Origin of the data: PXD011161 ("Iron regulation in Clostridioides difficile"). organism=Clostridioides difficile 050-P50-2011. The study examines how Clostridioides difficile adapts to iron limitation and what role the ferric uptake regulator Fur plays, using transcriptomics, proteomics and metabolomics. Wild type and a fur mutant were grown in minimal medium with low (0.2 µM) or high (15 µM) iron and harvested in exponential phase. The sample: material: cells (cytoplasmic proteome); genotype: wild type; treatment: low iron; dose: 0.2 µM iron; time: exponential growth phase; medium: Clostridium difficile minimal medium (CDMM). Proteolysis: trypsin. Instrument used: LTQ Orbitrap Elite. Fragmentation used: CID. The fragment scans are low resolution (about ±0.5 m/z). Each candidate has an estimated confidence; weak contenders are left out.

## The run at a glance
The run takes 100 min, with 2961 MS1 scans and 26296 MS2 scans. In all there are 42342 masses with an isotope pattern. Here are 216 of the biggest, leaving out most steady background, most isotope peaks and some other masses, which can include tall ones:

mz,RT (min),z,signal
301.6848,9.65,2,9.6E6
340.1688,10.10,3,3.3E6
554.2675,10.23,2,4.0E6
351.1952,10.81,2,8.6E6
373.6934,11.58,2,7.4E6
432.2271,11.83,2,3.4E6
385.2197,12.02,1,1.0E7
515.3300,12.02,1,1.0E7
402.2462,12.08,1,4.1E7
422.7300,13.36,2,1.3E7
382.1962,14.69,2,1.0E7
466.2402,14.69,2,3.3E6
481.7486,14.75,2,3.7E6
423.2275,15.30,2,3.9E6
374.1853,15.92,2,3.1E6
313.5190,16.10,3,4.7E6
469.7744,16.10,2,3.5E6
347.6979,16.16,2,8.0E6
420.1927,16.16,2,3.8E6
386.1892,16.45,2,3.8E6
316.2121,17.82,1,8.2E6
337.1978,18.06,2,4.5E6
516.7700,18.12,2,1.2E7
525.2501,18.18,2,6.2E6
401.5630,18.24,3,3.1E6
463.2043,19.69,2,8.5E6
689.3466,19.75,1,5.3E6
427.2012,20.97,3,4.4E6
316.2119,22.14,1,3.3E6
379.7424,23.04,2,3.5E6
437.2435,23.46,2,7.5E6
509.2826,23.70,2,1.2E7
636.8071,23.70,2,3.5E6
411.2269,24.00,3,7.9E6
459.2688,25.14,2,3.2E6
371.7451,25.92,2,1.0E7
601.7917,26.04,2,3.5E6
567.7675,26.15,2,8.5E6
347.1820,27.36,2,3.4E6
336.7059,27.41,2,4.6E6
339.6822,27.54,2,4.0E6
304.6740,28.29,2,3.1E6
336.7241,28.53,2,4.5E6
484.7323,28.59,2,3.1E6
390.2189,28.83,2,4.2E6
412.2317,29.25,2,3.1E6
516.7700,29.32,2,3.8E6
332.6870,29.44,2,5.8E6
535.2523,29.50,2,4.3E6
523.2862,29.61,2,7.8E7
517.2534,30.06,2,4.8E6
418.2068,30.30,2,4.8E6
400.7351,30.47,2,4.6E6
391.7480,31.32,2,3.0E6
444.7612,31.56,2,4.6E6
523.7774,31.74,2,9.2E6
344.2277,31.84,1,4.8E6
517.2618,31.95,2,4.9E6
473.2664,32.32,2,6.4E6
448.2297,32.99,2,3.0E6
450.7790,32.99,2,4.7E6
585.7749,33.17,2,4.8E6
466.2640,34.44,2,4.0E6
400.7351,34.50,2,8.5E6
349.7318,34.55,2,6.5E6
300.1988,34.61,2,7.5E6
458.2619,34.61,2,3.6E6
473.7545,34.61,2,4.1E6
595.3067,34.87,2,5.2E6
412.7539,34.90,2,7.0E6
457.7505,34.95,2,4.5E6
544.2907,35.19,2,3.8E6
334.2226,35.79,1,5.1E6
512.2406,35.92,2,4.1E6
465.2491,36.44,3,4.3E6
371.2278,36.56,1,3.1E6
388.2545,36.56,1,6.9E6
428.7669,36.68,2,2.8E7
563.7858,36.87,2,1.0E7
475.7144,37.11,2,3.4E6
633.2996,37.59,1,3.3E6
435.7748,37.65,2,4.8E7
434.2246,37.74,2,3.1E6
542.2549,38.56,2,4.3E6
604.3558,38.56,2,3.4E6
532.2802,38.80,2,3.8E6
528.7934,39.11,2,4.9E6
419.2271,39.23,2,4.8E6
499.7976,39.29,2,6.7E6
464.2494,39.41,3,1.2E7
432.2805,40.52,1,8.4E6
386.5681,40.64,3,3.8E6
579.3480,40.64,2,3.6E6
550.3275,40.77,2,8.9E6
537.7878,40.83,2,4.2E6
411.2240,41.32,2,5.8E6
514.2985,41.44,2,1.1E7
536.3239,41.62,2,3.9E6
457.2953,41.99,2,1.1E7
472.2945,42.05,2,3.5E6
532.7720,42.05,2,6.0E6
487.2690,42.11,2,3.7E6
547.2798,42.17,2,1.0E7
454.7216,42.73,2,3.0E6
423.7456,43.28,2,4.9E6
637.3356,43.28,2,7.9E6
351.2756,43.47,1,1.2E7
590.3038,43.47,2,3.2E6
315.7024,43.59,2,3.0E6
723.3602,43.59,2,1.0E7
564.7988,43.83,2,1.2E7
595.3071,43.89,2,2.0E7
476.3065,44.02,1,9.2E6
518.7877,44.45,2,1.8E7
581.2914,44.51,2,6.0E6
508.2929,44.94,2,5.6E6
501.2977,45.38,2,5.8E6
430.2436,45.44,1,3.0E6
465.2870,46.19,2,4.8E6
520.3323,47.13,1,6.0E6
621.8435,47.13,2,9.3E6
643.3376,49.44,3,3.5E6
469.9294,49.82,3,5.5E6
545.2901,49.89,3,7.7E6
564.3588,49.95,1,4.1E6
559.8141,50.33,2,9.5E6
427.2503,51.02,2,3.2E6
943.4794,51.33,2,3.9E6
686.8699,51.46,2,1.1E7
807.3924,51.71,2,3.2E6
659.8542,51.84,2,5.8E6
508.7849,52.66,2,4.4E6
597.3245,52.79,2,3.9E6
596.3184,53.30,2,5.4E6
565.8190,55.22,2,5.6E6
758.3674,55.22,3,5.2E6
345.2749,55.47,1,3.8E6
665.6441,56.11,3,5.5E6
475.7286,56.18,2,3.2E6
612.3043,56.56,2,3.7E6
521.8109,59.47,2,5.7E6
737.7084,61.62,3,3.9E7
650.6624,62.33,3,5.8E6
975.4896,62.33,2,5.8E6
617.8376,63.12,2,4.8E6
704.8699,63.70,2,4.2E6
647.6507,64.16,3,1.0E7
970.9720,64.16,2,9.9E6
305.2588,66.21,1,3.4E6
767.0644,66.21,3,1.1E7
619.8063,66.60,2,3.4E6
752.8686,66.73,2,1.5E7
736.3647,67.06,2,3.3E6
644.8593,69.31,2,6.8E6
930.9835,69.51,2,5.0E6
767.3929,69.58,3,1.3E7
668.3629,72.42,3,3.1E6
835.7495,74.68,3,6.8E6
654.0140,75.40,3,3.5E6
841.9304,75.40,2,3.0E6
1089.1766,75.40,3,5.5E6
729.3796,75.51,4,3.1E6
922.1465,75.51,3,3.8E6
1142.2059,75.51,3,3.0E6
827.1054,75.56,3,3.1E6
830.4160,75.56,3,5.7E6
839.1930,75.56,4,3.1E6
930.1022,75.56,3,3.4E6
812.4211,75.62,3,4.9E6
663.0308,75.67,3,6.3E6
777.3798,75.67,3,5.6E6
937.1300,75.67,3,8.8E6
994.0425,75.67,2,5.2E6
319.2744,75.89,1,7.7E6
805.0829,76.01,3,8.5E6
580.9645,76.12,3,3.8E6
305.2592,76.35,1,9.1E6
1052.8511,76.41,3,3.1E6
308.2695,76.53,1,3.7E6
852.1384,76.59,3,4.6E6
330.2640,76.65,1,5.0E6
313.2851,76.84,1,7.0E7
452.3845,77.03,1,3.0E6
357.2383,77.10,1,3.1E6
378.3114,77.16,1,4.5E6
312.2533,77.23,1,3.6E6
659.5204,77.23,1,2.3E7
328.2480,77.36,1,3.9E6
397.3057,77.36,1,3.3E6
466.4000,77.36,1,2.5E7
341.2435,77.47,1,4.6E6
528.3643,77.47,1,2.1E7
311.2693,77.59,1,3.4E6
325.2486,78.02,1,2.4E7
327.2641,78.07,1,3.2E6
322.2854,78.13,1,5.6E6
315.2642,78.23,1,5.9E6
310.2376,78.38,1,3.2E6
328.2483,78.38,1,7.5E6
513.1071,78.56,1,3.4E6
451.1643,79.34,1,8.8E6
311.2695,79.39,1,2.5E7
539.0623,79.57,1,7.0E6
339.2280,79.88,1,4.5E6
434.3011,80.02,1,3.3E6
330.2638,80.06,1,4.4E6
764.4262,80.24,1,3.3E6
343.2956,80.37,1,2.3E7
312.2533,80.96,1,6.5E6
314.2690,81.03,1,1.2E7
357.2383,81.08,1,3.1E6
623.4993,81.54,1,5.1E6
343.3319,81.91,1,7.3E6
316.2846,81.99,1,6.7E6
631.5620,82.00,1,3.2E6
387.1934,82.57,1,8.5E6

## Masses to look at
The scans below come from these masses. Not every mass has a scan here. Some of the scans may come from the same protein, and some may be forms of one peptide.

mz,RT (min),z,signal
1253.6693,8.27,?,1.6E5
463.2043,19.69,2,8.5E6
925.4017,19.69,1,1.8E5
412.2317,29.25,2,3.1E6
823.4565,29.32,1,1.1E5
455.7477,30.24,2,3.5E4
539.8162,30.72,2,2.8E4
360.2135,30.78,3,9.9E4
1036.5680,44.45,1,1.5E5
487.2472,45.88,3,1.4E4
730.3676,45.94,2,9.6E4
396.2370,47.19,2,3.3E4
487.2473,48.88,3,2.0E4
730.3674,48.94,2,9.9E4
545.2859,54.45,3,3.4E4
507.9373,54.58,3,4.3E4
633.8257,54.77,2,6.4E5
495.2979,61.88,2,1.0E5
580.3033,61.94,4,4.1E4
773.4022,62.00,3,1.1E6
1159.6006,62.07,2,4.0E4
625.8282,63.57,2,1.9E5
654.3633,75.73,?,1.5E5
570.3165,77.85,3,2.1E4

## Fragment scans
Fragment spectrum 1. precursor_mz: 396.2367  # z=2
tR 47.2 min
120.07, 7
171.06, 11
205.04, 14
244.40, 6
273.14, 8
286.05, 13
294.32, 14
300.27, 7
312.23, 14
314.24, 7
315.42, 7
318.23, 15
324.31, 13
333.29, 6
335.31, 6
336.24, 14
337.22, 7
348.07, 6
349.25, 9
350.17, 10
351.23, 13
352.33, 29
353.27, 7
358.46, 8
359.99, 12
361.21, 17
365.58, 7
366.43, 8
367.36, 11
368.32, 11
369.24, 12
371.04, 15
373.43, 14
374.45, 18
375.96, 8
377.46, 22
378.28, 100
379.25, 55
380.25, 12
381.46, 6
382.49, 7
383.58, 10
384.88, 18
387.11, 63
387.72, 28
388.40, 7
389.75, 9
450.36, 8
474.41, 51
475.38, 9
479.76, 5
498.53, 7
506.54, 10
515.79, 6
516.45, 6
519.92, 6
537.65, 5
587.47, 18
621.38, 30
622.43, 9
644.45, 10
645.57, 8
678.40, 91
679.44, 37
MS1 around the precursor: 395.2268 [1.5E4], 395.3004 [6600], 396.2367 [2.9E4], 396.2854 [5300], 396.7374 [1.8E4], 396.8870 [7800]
Peaks accounted for:
m/z 120.07: imm(F)
m/z 171.06: b2
m/z 286.05: b3
m/z 294.32: y2
m/z 387.11: parent-H2O^2
m/z 506.54: y4
m/z 621.38: y5
m/z 622.43: y5 iso1
m/z 678.40: y6
m/z 679.44: y6 iso1
What it could be:
1. IGDIVFK, probability 85%
2. none of these, probability 15%

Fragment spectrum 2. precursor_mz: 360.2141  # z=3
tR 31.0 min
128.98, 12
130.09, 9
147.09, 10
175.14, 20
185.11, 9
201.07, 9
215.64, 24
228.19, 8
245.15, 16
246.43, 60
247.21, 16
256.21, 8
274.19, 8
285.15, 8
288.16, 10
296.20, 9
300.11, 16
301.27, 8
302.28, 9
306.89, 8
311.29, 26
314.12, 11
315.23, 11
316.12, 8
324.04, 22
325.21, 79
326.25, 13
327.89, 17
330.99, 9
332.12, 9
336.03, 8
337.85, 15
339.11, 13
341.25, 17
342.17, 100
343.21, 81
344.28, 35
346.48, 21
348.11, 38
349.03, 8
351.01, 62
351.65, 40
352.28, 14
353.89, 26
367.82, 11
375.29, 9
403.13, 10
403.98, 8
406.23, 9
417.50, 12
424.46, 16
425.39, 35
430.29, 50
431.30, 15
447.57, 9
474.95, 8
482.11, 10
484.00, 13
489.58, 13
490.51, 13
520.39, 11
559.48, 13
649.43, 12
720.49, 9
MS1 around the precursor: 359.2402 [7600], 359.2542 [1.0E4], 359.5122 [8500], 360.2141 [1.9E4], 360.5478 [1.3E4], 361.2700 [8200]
Peaks accounted for:
m/z 147.09: y1
m/z 215.64: y4^2
m/z 228.19: a2 or y2-H2O
m/z 246.43: y2
m/z 256.21: b2
m/z 325.21: b5^2
m/z 341.25: y3-H2O
m/z 351.65: b6-H2O^2
m/z 417.50: b7^2
m/z 430.29: y4
m/z 431.30: y4 iso1
m/z 520.39: b4
m/z 559.48: y5
m/z 649.43: b5
m/z 720.49: b6
What it could be:
1. VRTYEAIVK, probability 99%

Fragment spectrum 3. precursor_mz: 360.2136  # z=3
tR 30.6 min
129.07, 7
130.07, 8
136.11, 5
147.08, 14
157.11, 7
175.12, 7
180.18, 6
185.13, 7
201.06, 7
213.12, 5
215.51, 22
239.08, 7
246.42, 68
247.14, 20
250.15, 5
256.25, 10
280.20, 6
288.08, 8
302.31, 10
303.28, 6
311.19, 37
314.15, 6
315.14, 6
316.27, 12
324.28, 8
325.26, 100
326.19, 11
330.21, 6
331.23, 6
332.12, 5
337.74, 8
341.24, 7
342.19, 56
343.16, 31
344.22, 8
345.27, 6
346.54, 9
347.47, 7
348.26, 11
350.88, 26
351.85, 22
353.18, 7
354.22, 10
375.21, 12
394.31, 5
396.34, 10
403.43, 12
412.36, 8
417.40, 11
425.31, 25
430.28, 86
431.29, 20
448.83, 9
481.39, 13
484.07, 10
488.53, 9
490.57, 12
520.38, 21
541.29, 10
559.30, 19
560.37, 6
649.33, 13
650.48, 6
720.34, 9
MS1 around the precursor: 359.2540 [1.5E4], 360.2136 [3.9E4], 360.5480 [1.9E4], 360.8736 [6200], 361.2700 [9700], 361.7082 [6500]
The same precursor as scan 2 and at about the same time. The peaks in common include that scan's b5, b5^2, b6, b7^2, y1, y4, y4^2 and y5.
Peaks accounted for:
m/z 130.07: y1-NH3
m/z 136.11: imm(Y)
m/z 147.08: y1
m/z 180.18: y3^2
m/z 215.51: y4^2
m/z 256.25: b2
m/z 280.20: y5^2
m/z 316.27: b5-H2O^2
m/z 325.26: b5^2
m/z 341.24: y3-H2O
m/z 342.19: y3-NH3
m/z 354.22: parent-H2O^3
m/z 412.36: y7^2
m/z 417.40: b7^2
m/z 430.28: y4
m/z 431.29: y4 iso1
m/z 481.39: y8-H2O^2
m/z 490.57: y8^2
m/z 520.38: b4
m/z 541.29: y5-H2O
m/z 559.30: y5
m/z 560.37: y5 iso1
m/z 649.33: b5
m/z 650.48: b5 iso1
m/z 720.34: b6
What it could be:
1. VRTYEAIVK, probability 99%

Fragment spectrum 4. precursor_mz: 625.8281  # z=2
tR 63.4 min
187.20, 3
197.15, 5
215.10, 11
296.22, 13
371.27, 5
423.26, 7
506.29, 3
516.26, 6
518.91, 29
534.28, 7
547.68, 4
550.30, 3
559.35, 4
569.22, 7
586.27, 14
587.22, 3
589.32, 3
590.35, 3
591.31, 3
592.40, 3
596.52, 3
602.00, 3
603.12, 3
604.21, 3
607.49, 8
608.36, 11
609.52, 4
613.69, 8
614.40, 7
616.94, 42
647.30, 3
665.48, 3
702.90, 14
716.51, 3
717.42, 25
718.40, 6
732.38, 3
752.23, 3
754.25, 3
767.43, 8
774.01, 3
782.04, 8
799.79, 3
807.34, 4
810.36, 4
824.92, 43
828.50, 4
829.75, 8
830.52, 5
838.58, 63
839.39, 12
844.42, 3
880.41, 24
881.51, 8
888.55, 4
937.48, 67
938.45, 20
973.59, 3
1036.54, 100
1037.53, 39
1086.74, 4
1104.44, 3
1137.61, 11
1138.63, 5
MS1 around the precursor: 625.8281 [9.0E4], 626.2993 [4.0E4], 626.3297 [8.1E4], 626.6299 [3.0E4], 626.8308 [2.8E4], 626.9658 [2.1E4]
Peaks accounted for:
m/z 187.20: a2
m/z 197.15: b2-H2O
m/z 215.10: b2
m/z 296.22: b3-H2O
m/z 371.27: b4
m/z 423.26: y3
m/z 506.29: a5
m/z 516.26: b5-H2O
m/z 518.91: y8^2
m/z 534.28: b5
m/z 586.27: y4
m/z 587.22: y4 iso1
m/z 616.94: parent-H2O^2
m/z 647.30: b6-H2O
m/z 665.48: b6
m/z 717.42: y5
m/z 718.40: y5 iso1
m/z 810.36: b7-H2O
m/z 828.50: b7
m/z 880.41: y6
m/z 881.51: y6 iso1
m/z 937.48: y7
m/z 938.45: y7 iso1
m/z 973.59: b8-H2O
m/z 1036.54: y8
m/z 1037.53: y8 iso1
m/z 1104.44: b9
m/z 1137.61: y9
m/z 1138.63: y9 iso1
What it could be:
1. ITVGYMYYLK, probability 99%

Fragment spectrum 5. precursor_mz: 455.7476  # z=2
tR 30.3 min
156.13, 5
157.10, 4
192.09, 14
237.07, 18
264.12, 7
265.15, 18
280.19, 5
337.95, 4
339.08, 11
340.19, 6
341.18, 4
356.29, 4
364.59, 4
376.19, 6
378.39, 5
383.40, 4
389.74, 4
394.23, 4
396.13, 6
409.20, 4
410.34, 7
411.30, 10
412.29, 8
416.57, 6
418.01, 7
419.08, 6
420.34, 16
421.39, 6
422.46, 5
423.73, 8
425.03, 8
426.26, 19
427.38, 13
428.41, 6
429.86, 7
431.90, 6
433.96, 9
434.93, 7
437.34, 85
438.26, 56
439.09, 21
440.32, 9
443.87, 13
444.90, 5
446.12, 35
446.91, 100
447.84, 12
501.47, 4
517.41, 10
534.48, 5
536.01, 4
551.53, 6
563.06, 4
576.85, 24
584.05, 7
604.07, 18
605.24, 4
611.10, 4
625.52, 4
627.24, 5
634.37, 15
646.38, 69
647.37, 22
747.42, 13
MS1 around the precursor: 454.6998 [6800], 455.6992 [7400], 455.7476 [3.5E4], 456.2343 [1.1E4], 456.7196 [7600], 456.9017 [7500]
Peaks accounted for:
m/z 237.07: a2
m/z 265.15: b2
m/z 376.19: b3-H2O
m/z 394.23: b3
m/z 446.91: parent-H2O^2
m/z 517.41: y5
m/z 646.38: y6
m/z 647.37: y6 iso1
m/z 747.42: y7
What it could be:
1. YTEASLVK, probability 95%

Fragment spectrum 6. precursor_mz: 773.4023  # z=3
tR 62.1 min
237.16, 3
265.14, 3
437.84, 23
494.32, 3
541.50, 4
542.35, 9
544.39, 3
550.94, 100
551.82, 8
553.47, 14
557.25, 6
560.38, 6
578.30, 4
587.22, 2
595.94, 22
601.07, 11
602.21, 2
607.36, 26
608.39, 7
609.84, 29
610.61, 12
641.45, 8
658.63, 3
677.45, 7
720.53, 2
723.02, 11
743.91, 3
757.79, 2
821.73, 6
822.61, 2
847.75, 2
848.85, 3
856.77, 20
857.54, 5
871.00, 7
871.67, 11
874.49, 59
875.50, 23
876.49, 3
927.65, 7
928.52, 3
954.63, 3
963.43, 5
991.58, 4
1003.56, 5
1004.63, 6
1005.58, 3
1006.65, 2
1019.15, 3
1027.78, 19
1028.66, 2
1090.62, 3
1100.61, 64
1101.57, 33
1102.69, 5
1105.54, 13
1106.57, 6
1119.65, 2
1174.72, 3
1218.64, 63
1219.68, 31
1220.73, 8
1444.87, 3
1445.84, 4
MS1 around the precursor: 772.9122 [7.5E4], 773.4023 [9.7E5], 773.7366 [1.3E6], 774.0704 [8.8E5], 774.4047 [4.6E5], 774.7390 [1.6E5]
Peaks accounted for:
m/z 237.16: a2
m/z 265.14: b2
m/z 437.84: y8^2
m/z 544.39: b10-H2O^2
m/z 550.94: y10^2
m/z 553.47: b10^2
m/z 560.38: b5-H2O
m/z 578.30: b5
m/z 601.07: b11-H2O^2
m/z 607.36: y5
m/z 608.39: y5 iso1
m/z 609.84: b11^2
m/z 658.63: b12^2
m/z 677.45: b6
m/z 723.02: b13^2
m/z 856.77: b16^2
m/z 871.00: y16^2
m/z 874.49: y8
m/z 875.50: y8 iso1
m/z 927.65: y17^2
m/z 991.58: b9
m/z 1003.56: y9
m/z 1027.78: y19^2
m/z 1100.61: y10
m/z 1101.57: y10 iso1
m/z 1105.54: b10
m/z 1106.57: b10 iso1
m/z 1218.64: b11
m/z 1219.68: b11 iso1
m/z 1444.87: b13
What it could be:
1. TYEAIVKGENIPEPGIPESFK, probability 99%

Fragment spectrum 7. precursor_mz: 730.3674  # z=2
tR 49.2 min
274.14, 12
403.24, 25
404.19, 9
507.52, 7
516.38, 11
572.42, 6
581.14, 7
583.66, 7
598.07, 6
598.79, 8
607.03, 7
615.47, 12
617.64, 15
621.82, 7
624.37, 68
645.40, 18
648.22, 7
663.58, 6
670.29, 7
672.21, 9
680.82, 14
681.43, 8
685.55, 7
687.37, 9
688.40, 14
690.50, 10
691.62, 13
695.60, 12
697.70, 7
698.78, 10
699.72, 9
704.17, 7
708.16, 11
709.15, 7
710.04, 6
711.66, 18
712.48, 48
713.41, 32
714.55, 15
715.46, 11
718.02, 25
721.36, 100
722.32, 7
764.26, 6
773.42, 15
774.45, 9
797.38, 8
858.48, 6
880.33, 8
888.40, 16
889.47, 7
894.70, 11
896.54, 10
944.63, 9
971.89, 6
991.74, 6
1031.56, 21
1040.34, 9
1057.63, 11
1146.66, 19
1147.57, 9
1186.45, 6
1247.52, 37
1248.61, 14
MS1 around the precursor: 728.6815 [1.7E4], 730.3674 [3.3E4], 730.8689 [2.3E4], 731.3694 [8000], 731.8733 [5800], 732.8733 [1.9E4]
Peaks accounted for:
m/z 274.14: y2
m/z 403.24: y3
m/z 404.19: y3 iso1
m/z 516.38: y4 or y8^2
m/z 572.42: b5
m/z 615.47: y10-H2O^2
m/z 624.37: y10^2
m/z 645.40: y5
m/z 670.29: b6-NH3
m/z 680.82: y11^2
m/z 687.37: b6
m/z 721.36: parent-H2O^2
m/z 773.42: y6
m/z 774.45: y6 iso1
m/z 797.38: b7-H2O
m/z 888.40: y7
m/z 889.47: y7 iso1
m/z 1031.56: y8
m/z 1057.63: b9
m/z 1146.66: y9
m/z 1147.57: y9 iso1
m/z 1186.45: b10
m/z 1247.52: y10
m/z 1248.61: y10 iso1
What it could be:
1. VLTDE(+14.02)DQEIEVR, probability 90%

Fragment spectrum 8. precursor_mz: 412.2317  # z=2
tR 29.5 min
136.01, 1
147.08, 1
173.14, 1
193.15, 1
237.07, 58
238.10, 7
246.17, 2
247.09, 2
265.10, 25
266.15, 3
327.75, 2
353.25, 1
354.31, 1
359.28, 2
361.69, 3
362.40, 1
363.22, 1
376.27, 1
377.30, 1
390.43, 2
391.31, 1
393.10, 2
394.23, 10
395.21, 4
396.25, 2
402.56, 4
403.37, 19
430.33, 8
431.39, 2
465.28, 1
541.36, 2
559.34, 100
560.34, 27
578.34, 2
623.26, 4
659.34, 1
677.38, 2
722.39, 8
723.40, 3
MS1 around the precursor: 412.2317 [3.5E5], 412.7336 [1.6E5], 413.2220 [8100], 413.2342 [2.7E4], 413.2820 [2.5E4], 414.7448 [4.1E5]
Relative to scan 3, the neutral mass is about 255.17 Da lighter. Recurring here: that scan's y4 and y5. Moved by the same mass: scan 3's b4 to 265.10 (b2 here), b5 to 394.23 (b3 here).
Peaks accounted for:
m/z 237.07: a2
m/z 265.10: b2
m/z 361.69: y6^2
m/z 394.23: b3
m/z 403.37: parent-H2O^2
m/z 430.33: y4
m/z 431.39: y4 iso1
m/z 559.34: y5
m/z 560.34: y5 iso1
m/z 578.34: b5
m/z 722.39: y6
m/z 723.40: y6 iso1
What it could be:
1. TYEAIVK, probability 99%

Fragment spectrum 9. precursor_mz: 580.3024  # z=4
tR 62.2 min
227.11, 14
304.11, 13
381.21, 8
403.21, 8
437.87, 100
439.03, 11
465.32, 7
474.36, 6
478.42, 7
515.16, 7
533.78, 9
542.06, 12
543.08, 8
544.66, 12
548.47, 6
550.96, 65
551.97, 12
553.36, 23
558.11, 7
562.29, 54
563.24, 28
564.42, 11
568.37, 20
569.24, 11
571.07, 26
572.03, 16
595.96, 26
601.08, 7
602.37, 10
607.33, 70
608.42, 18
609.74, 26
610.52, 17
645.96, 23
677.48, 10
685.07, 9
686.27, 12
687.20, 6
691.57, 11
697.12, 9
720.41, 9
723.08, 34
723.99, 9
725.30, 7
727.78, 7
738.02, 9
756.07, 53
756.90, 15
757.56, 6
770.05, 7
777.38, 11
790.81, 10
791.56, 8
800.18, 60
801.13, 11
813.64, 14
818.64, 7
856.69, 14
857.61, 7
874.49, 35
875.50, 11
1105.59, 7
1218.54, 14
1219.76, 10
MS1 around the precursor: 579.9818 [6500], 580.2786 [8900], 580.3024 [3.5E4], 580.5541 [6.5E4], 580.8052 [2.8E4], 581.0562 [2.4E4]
The same neutral mass as scan 6, at another charge and at about the same time. Shared peaks include that scan's b11, b11^2, b13^2, b16^2, y5, y8, y8^2 and y10^2.
Peaks accounted for:
m/z 381.21: y3
m/z 403.21: b7^2
m/z 437.87: y8^2
m/z 465.32: b4
m/z 550.96: y10^2
m/z 553.36: b10^2
m/z 601.08: b11-H2O^2
m/z 607.33: y5
m/z 608.42: y5 iso1
m/z 609.74: b11^2
m/z 677.48: b6
m/z 720.41: y6
m/z 723.08: b13^2
m/z 757.56: y14^2
m/z 777.38: y7
m/z 800.18: b15^2
m/z 856.69: b16^2
m/z 874.49: y8
m/z 875.50: y8 iso1
m/z 1105.59: b10
m/z 1218.54: b11
What it could be:
1. TYEAIVKGENIPEPGIPESFK, probability 99%

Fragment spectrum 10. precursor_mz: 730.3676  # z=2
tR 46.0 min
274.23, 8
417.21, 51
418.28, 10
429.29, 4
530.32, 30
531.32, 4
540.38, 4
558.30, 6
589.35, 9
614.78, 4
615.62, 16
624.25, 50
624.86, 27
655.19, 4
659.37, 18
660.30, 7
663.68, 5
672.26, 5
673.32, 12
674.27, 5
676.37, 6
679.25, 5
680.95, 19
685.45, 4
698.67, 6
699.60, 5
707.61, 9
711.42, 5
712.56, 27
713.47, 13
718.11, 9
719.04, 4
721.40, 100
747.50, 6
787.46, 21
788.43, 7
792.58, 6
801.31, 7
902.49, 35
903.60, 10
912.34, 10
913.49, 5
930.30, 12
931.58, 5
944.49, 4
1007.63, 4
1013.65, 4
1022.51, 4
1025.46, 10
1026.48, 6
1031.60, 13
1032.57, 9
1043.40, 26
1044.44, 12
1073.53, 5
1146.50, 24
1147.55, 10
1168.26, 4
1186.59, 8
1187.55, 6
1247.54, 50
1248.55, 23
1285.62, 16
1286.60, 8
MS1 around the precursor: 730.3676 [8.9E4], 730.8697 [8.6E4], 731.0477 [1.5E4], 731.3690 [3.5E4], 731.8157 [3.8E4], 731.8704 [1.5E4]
Same precursor as scan 7, but 3 min earlier. A modification may sit on another residue here, which would move the fragments between the two sites. Recurring here: scan 7's b10, y2, y8, y9, y10, y10^2 and y11^2.
Peaks accounted for:
m/z 274.23: y2
m/z 417.21: y3
m/z 418.28: y3 iso1
m/z 429.29: b4
m/z 530.32: y4
m/z 531.32: y4 iso1
m/z 540.38: b5-H2O
m/z 558.30: b5
m/z 624.25: y10^2
m/z 659.37: y5
m/z 660.30: y5 iso1
m/z 673.32: b6
m/z 674.27: b6 iso1
m/z 680.95: y11^2
m/z 721.40: parent-H2O^2
m/z 787.46: y6
m/z 788.43: y6 iso1
m/z 801.31: b7
m/z 902.49: y7
m/z 903.60: y7 iso1
m/z 912.34: b8-H2O
m/z 930.30: b8
m/z 1025.46: b9-H2O
m/z 1031.60: y8
m/z 1032.57: y8 iso1
m/z 1043.40: b9
m/z 1044.44: b9 iso1
m/z 1146.50: y9
m/z 1147.55: y9 iso1
m/z 1186.59: b10
m/z 1187.55: b10 iso1
m/z 1247.54: y10
m/z 1248.55: y10 iso1
m/z 1285.62: b11
m/z 1286.60: b11 iso1
What it could be:
1. VLTDEDQEIE(+14.02)VR, probability 90%

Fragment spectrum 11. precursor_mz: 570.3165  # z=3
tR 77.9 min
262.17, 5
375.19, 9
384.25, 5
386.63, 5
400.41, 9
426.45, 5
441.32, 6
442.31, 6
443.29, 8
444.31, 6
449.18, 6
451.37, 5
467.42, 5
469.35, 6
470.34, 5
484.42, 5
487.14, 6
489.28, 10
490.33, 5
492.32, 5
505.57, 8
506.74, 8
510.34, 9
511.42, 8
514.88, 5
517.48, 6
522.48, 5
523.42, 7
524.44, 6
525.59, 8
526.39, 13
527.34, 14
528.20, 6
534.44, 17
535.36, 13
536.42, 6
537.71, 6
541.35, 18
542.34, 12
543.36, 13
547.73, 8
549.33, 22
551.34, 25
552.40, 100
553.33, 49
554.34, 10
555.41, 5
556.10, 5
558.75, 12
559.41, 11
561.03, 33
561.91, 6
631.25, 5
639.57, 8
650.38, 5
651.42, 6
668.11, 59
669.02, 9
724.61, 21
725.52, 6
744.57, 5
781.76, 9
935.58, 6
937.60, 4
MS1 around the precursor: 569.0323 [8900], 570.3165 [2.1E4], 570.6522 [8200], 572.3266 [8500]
Peaks accounted for: none made
What it could be: not identified

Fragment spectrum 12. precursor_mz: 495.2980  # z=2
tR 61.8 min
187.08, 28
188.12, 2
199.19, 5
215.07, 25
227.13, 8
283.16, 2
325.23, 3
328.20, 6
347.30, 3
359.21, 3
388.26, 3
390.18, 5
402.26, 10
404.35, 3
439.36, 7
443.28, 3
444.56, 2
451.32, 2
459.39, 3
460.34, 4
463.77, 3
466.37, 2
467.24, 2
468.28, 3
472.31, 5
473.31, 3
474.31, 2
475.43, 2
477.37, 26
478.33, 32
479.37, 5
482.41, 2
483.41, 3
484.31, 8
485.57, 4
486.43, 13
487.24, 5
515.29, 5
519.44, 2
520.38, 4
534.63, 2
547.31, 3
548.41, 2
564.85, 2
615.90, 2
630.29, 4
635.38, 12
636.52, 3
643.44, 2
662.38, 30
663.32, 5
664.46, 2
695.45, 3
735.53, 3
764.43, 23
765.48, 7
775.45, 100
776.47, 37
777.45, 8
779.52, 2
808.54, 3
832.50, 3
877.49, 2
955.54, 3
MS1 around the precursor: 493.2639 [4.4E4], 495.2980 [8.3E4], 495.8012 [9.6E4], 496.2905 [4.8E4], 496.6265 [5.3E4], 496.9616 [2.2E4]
Peaks accounted for:
m/z 187.08: a2
m/z 215.07: b2
m/z 328.20: b3
m/z 347.30: y3
m/z 388.26: y7^2
m/z 460.34: y4
m/z 486.43: parent-H2O^2
m/z 547.31: y5
m/z 643.44: b6
m/z 662.38: y6
m/z 663.32: y6 iso1
m/z 775.45: y7
m/z 776.47: y7 iso1
What it could be:
1. TLLDSISIK, probability 99%

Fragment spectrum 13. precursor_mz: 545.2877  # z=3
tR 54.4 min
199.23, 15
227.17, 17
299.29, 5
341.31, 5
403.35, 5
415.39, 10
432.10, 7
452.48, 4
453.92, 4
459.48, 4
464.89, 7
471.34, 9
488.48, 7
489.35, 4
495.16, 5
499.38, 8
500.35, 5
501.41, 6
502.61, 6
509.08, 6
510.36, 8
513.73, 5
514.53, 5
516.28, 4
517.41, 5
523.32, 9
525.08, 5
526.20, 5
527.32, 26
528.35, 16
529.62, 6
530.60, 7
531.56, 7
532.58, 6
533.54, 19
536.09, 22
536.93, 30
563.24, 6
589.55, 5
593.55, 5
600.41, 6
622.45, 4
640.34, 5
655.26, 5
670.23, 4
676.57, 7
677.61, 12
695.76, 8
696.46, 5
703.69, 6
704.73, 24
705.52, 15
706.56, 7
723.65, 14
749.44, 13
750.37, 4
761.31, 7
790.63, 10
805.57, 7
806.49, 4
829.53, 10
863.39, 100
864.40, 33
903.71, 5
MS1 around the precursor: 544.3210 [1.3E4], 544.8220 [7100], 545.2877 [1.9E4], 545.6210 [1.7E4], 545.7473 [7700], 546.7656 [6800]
Peaks accounted for:
m/z 415.39: y8^2
m/z 464.89: y9^2
m/z 471.34: y5
m/z 600.41: y6
m/z 723.65: y14^2
m/z 805.57: b8
m/z 806.49: b8 iso1
m/z 829.53: y8
What it could be:
1. STGPYSLVTQQ(+0.98)PLGGK, probability 30%
2. none of these, probability 70%

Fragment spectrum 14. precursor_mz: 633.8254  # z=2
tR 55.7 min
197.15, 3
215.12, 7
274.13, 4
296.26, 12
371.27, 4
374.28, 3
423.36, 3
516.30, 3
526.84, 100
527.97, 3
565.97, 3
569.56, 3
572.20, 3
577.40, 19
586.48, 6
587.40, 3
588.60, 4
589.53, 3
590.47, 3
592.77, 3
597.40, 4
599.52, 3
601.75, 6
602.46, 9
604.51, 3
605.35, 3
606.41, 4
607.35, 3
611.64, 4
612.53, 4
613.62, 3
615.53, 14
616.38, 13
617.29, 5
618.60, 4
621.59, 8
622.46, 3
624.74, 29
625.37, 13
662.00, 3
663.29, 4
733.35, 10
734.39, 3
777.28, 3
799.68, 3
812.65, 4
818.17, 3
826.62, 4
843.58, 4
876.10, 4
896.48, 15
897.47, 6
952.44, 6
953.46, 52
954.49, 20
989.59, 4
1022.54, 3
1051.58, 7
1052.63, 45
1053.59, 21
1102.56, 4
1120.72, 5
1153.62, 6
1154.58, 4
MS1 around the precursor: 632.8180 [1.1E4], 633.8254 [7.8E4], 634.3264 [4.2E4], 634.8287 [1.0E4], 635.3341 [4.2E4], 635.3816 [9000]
Compared with scan 4, the neutral mass is about 15.99 Da heavier. Recurring here: that scan's b2, b4, y3 and y4. Shifted by that mass: scan 4's b9 to 1120.72, y5 to 733.35, y6 to 896.48, y7 to 953.46, y8 to 1052.63.
Peaks accounted for:
m/z 197.15: b2-H2O
m/z 215.12: b2
m/z 296.26: b3-H2O
m/z 371.27: b4
m/z 423.36: y3
m/z 516.30: b5-H2O
m/z 526.84: y8^2
m/z 577.40: y9^2
m/z 586.48: y4
m/z 587.40: y4 iso1
m/z 624.74: parent-H2O^2
m/z 663.29: b6-H2O
m/z 733.35: y5
m/z 734.39: y5 iso1
m/z 896.48: y6
m/z 897.47: y6 iso1
m/z 953.46: y7
m/z 954.49: y7 iso1
m/z 989.59: b8-H2O
m/z 1052.63: y8
m/z 1053.59: y8 iso1
m/z 1102.56: b9-H2O
m/z 1120.72: b9
m/z 1153.62: y9
m/z 1154.58: y9 iso1
What it could be:
1. ITVGYM(+15.99)YYLK, probability 99%

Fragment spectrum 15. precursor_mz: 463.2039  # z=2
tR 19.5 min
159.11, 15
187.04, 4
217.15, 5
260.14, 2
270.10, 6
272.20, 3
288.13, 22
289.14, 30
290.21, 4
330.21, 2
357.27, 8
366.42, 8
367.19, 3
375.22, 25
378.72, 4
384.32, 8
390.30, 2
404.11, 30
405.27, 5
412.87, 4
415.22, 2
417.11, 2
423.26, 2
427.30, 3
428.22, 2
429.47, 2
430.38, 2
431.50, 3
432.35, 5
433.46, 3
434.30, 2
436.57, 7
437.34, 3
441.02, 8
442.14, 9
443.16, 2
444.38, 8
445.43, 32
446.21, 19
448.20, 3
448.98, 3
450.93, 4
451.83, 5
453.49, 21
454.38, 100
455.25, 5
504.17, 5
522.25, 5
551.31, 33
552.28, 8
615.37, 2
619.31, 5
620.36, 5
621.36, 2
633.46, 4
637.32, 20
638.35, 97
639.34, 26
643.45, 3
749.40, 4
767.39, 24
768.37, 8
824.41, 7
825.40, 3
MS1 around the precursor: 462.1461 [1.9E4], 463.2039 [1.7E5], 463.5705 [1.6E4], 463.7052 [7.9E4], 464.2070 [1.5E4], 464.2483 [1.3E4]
Peaks accounted for:
m/z 159.11: b2
m/z 260.14: a3
m/z 270.10: b3-H2O
m/z 272.20: y2-NH3
m/z 288.13: b3
m/z 289.14: y2
m/z 357.27: b4-H2O
m/z 375.22: b4
m/z 404.11: y3
m/z 405.27: y3 iso1
m/z 454.38: parent-H2O^2
m/z 504.17: b5-H2O
m/z 522.25: b5
m/z 551.31: y4
m/z 552.28: y4 iso1
m/z 619.31: b6-H2O
m/z 637.32: b6
m/z 638.35: y5
m/z 639.34: y5 iso1
m/z 749.40: y6-H2O
m/z 767.39: y6
m/z 768.37: y6 iso1
m/z 824.41: y7
m/z 825.40: y7 iso1
What it could be:
1. TGESFDNR, probability 99%

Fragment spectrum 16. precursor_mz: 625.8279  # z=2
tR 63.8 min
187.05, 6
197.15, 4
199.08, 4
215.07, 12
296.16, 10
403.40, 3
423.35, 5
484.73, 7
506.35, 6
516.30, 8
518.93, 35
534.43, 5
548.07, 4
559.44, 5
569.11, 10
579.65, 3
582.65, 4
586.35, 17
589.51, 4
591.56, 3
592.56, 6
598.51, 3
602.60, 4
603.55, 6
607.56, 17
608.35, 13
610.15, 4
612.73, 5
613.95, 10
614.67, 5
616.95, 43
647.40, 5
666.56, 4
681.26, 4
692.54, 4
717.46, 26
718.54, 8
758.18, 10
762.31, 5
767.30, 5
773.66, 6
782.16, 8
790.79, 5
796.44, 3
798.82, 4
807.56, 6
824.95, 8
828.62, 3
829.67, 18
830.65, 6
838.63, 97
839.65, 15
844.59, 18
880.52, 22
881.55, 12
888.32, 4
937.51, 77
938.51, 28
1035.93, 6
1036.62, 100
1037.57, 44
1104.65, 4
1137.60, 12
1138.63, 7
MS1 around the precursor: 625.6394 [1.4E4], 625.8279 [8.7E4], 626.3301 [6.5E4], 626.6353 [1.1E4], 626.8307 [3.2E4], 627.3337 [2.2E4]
Same precursor as scan 4 and at about the same time. The peaks in common include scan 4's y3, y4, y5, y6, y7, y8, y8^2 and y9.
Peaks accounted for:
m/z 197.15: b2-H2O
m/z 215.07: b2
m/z 296.16: b3-H2O
m/z 423.35: y3
m/z 506.35: a5
m/z 516.30: b5-H2O
m/z 518.93: y8^2
m/z 534.43: b5
m/z 586.35: y4
m/z 616.95: parent-H2O^2
m/z 647.40: b6-H2O
m/z 717.46: y5
m/z 718.54: y5 iso1
m/z 880.52: y6
m/z 881.55: y6 iso1
m/z 937.51: y7
m/z 938.51: y7 iso1
m/z 1036.62: y8
m/z 1037.57: y8 iso1
m/z 1104.65: b9
m/z 1137.60: y9
m/z 1138.63: y9 iso1
What it could be:
1. ITVGYMYYLK, probability 99%

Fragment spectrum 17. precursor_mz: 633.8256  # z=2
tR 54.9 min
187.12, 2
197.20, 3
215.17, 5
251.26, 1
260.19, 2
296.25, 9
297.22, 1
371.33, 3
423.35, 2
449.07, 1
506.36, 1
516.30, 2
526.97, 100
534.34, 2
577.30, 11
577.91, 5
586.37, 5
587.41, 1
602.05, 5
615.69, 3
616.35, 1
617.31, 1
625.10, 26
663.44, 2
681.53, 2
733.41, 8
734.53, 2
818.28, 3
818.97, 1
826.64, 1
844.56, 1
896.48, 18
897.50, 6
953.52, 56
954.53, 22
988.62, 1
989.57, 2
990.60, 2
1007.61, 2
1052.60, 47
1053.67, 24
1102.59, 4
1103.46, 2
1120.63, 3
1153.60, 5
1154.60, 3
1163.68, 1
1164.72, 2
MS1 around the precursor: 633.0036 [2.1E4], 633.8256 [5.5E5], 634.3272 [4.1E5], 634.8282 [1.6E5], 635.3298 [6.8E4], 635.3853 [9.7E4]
The same precursor as scan 14. Shared peaks include scan 14's y4, y5, y6, y7, y8, y8^2, y9 and y9^2.
Peaks accounted for:
m/z 197.20: b2-H2O
m/z 215.17: b2
m/z 260.19: y2
m/z 296.25: b3-H2O
m/z 371.33: b4
m/z 423.35: y3
m/z 516.30: b5-H2O
m/z 526.97: y8^2
m/z 534.34: b5
m/z 577.30: y9^2
m/z 586.37: y4
m/z 587.41: y4 iso1
m/z 625.10: parent-H2O^2
m/z 733.41: y5
m/z 734.53: y5 iso1
m/z 896.48: y6
m/z 897.50: y6 iso1
m/z 953.52: y7
m/z 954.53: y7 iso1
m/z 989.57: b8-H2O
m/z 990.60: b8-H2O iso1
m/z 1052.60: y8
m/z 1053.67: y8 iso1
m/z 1102.59: b9-H2O
m/z 1103.46: b9-H2O iso1
m/z 1120.63: b9
m/z 1153.60: y9
m/z 1154.60: y9 iso1
What it could be:
1. ITVGYM(+15.99)YYLK, probability 99%

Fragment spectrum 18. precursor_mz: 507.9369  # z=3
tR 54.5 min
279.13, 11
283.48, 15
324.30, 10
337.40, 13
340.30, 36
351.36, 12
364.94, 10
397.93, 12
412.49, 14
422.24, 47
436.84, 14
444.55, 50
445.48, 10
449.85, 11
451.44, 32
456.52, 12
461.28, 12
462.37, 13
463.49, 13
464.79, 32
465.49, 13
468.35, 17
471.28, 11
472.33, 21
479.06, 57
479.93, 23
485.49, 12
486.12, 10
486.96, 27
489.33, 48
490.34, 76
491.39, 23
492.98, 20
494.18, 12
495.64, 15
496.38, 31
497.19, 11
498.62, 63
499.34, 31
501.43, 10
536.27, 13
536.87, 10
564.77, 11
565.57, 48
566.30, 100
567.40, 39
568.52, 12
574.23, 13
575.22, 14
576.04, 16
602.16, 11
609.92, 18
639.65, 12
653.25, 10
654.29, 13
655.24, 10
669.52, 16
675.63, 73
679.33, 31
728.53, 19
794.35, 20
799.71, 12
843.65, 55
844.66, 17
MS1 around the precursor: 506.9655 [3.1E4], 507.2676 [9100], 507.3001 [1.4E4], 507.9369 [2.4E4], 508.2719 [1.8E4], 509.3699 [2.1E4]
Peaks accounted for:
m/z 340.30: y5^2
m/z 364.94: b6^2
m/z 397.93: y6^2
m/z 422.24: b7^2
m/z 451.44: y3
m/z 479.06: b8^2
m/z 565.57: b5
m/z 566.30: y4
m/z 567.40: y4 iso1
m/z 609.92: b10^2
m/z 679.33: y5
m/z 728.53: b6
m/z 794.35: y6
m/z 843.65: b7
m/z 844.66: b7 iso1
What it could be:
1. KPILIYDIDM(+15.99)ER, probability 99%

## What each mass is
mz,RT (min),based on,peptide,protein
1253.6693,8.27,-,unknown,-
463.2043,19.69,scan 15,TGESFDNR,rpoB
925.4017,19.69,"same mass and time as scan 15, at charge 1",TGESFDNR,rpoB
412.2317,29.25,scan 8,TYEAIVK,rpoB
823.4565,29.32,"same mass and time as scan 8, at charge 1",TYEAIVK,rpoB
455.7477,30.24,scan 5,YTEASLVK,topA
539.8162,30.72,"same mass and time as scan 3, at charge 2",VRTYEAIVK,rpoB
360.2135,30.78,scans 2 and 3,VRTYEAIVK,rpoB
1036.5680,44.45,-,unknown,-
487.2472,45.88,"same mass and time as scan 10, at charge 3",VLTDEDQEIE(+14.02)VR,rpoB
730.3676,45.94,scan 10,VLTDEDQEIE(+14.02)VR,rpoB
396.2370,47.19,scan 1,IGDIVFK,topA
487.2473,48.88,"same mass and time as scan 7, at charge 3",VLTDE(+14.02)DQEIEVR,rpoB
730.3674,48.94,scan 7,VLTDE(+14.02)DQEIEVR,rpoB
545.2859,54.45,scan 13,STGPYSLVTQQ(+0.98)PLGGK (only a guess),"rpoB, if the peptide is right"
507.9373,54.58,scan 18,KPILIYDIDM(+15.99)ER,CDP-glycerol--glycerophosphate glycerophosphotransferase (A0A9P3YP21)
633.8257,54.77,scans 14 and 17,ITVGYM(+15.99)YYLK,rpoB
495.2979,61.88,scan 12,TLLDSISIK,CDP-glycerol--glycerophosphate glycerophosphotransferase (A0A9P3YP21)
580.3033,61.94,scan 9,TYEAIVKGENIPEPGIPESFK,rpoB
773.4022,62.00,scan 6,TYEAIVKGENIPEPGIPESFK,rpoB
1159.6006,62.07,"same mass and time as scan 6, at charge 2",TYEAIVKGENIPEPGIPESFK,rpoB
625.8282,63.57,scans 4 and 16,ITVGYMYYLK,rpoB
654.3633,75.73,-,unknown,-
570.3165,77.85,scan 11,unknown,-

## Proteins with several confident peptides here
- Scans 1 and 5: 2 peptides of DNA topoisomerase 1 (topA, Q18BD6). These scans cover residues 401-407 and 459-466 of its 695 residues.
- Scans 2, 3, 4, 6, 7, 8, 9, 10, 14, 15, 16 and 17: 6 peptides of DNA-directed RNA polymerase subunit beta (rpoB, Q18CF1). These scans cover residues 1035-1052, 1120-1142 and 1157-1168 of its 1238 residues. Scan 13 may belong here too.
- Scans 12 and 18: 2 peptides of CDP-glycerol--glycerophosphate glycerophosphotransferase (KRQ00_001455, A0A9P3YP21). These scans cover residues 362-370 and 407-418 of its 491 residues.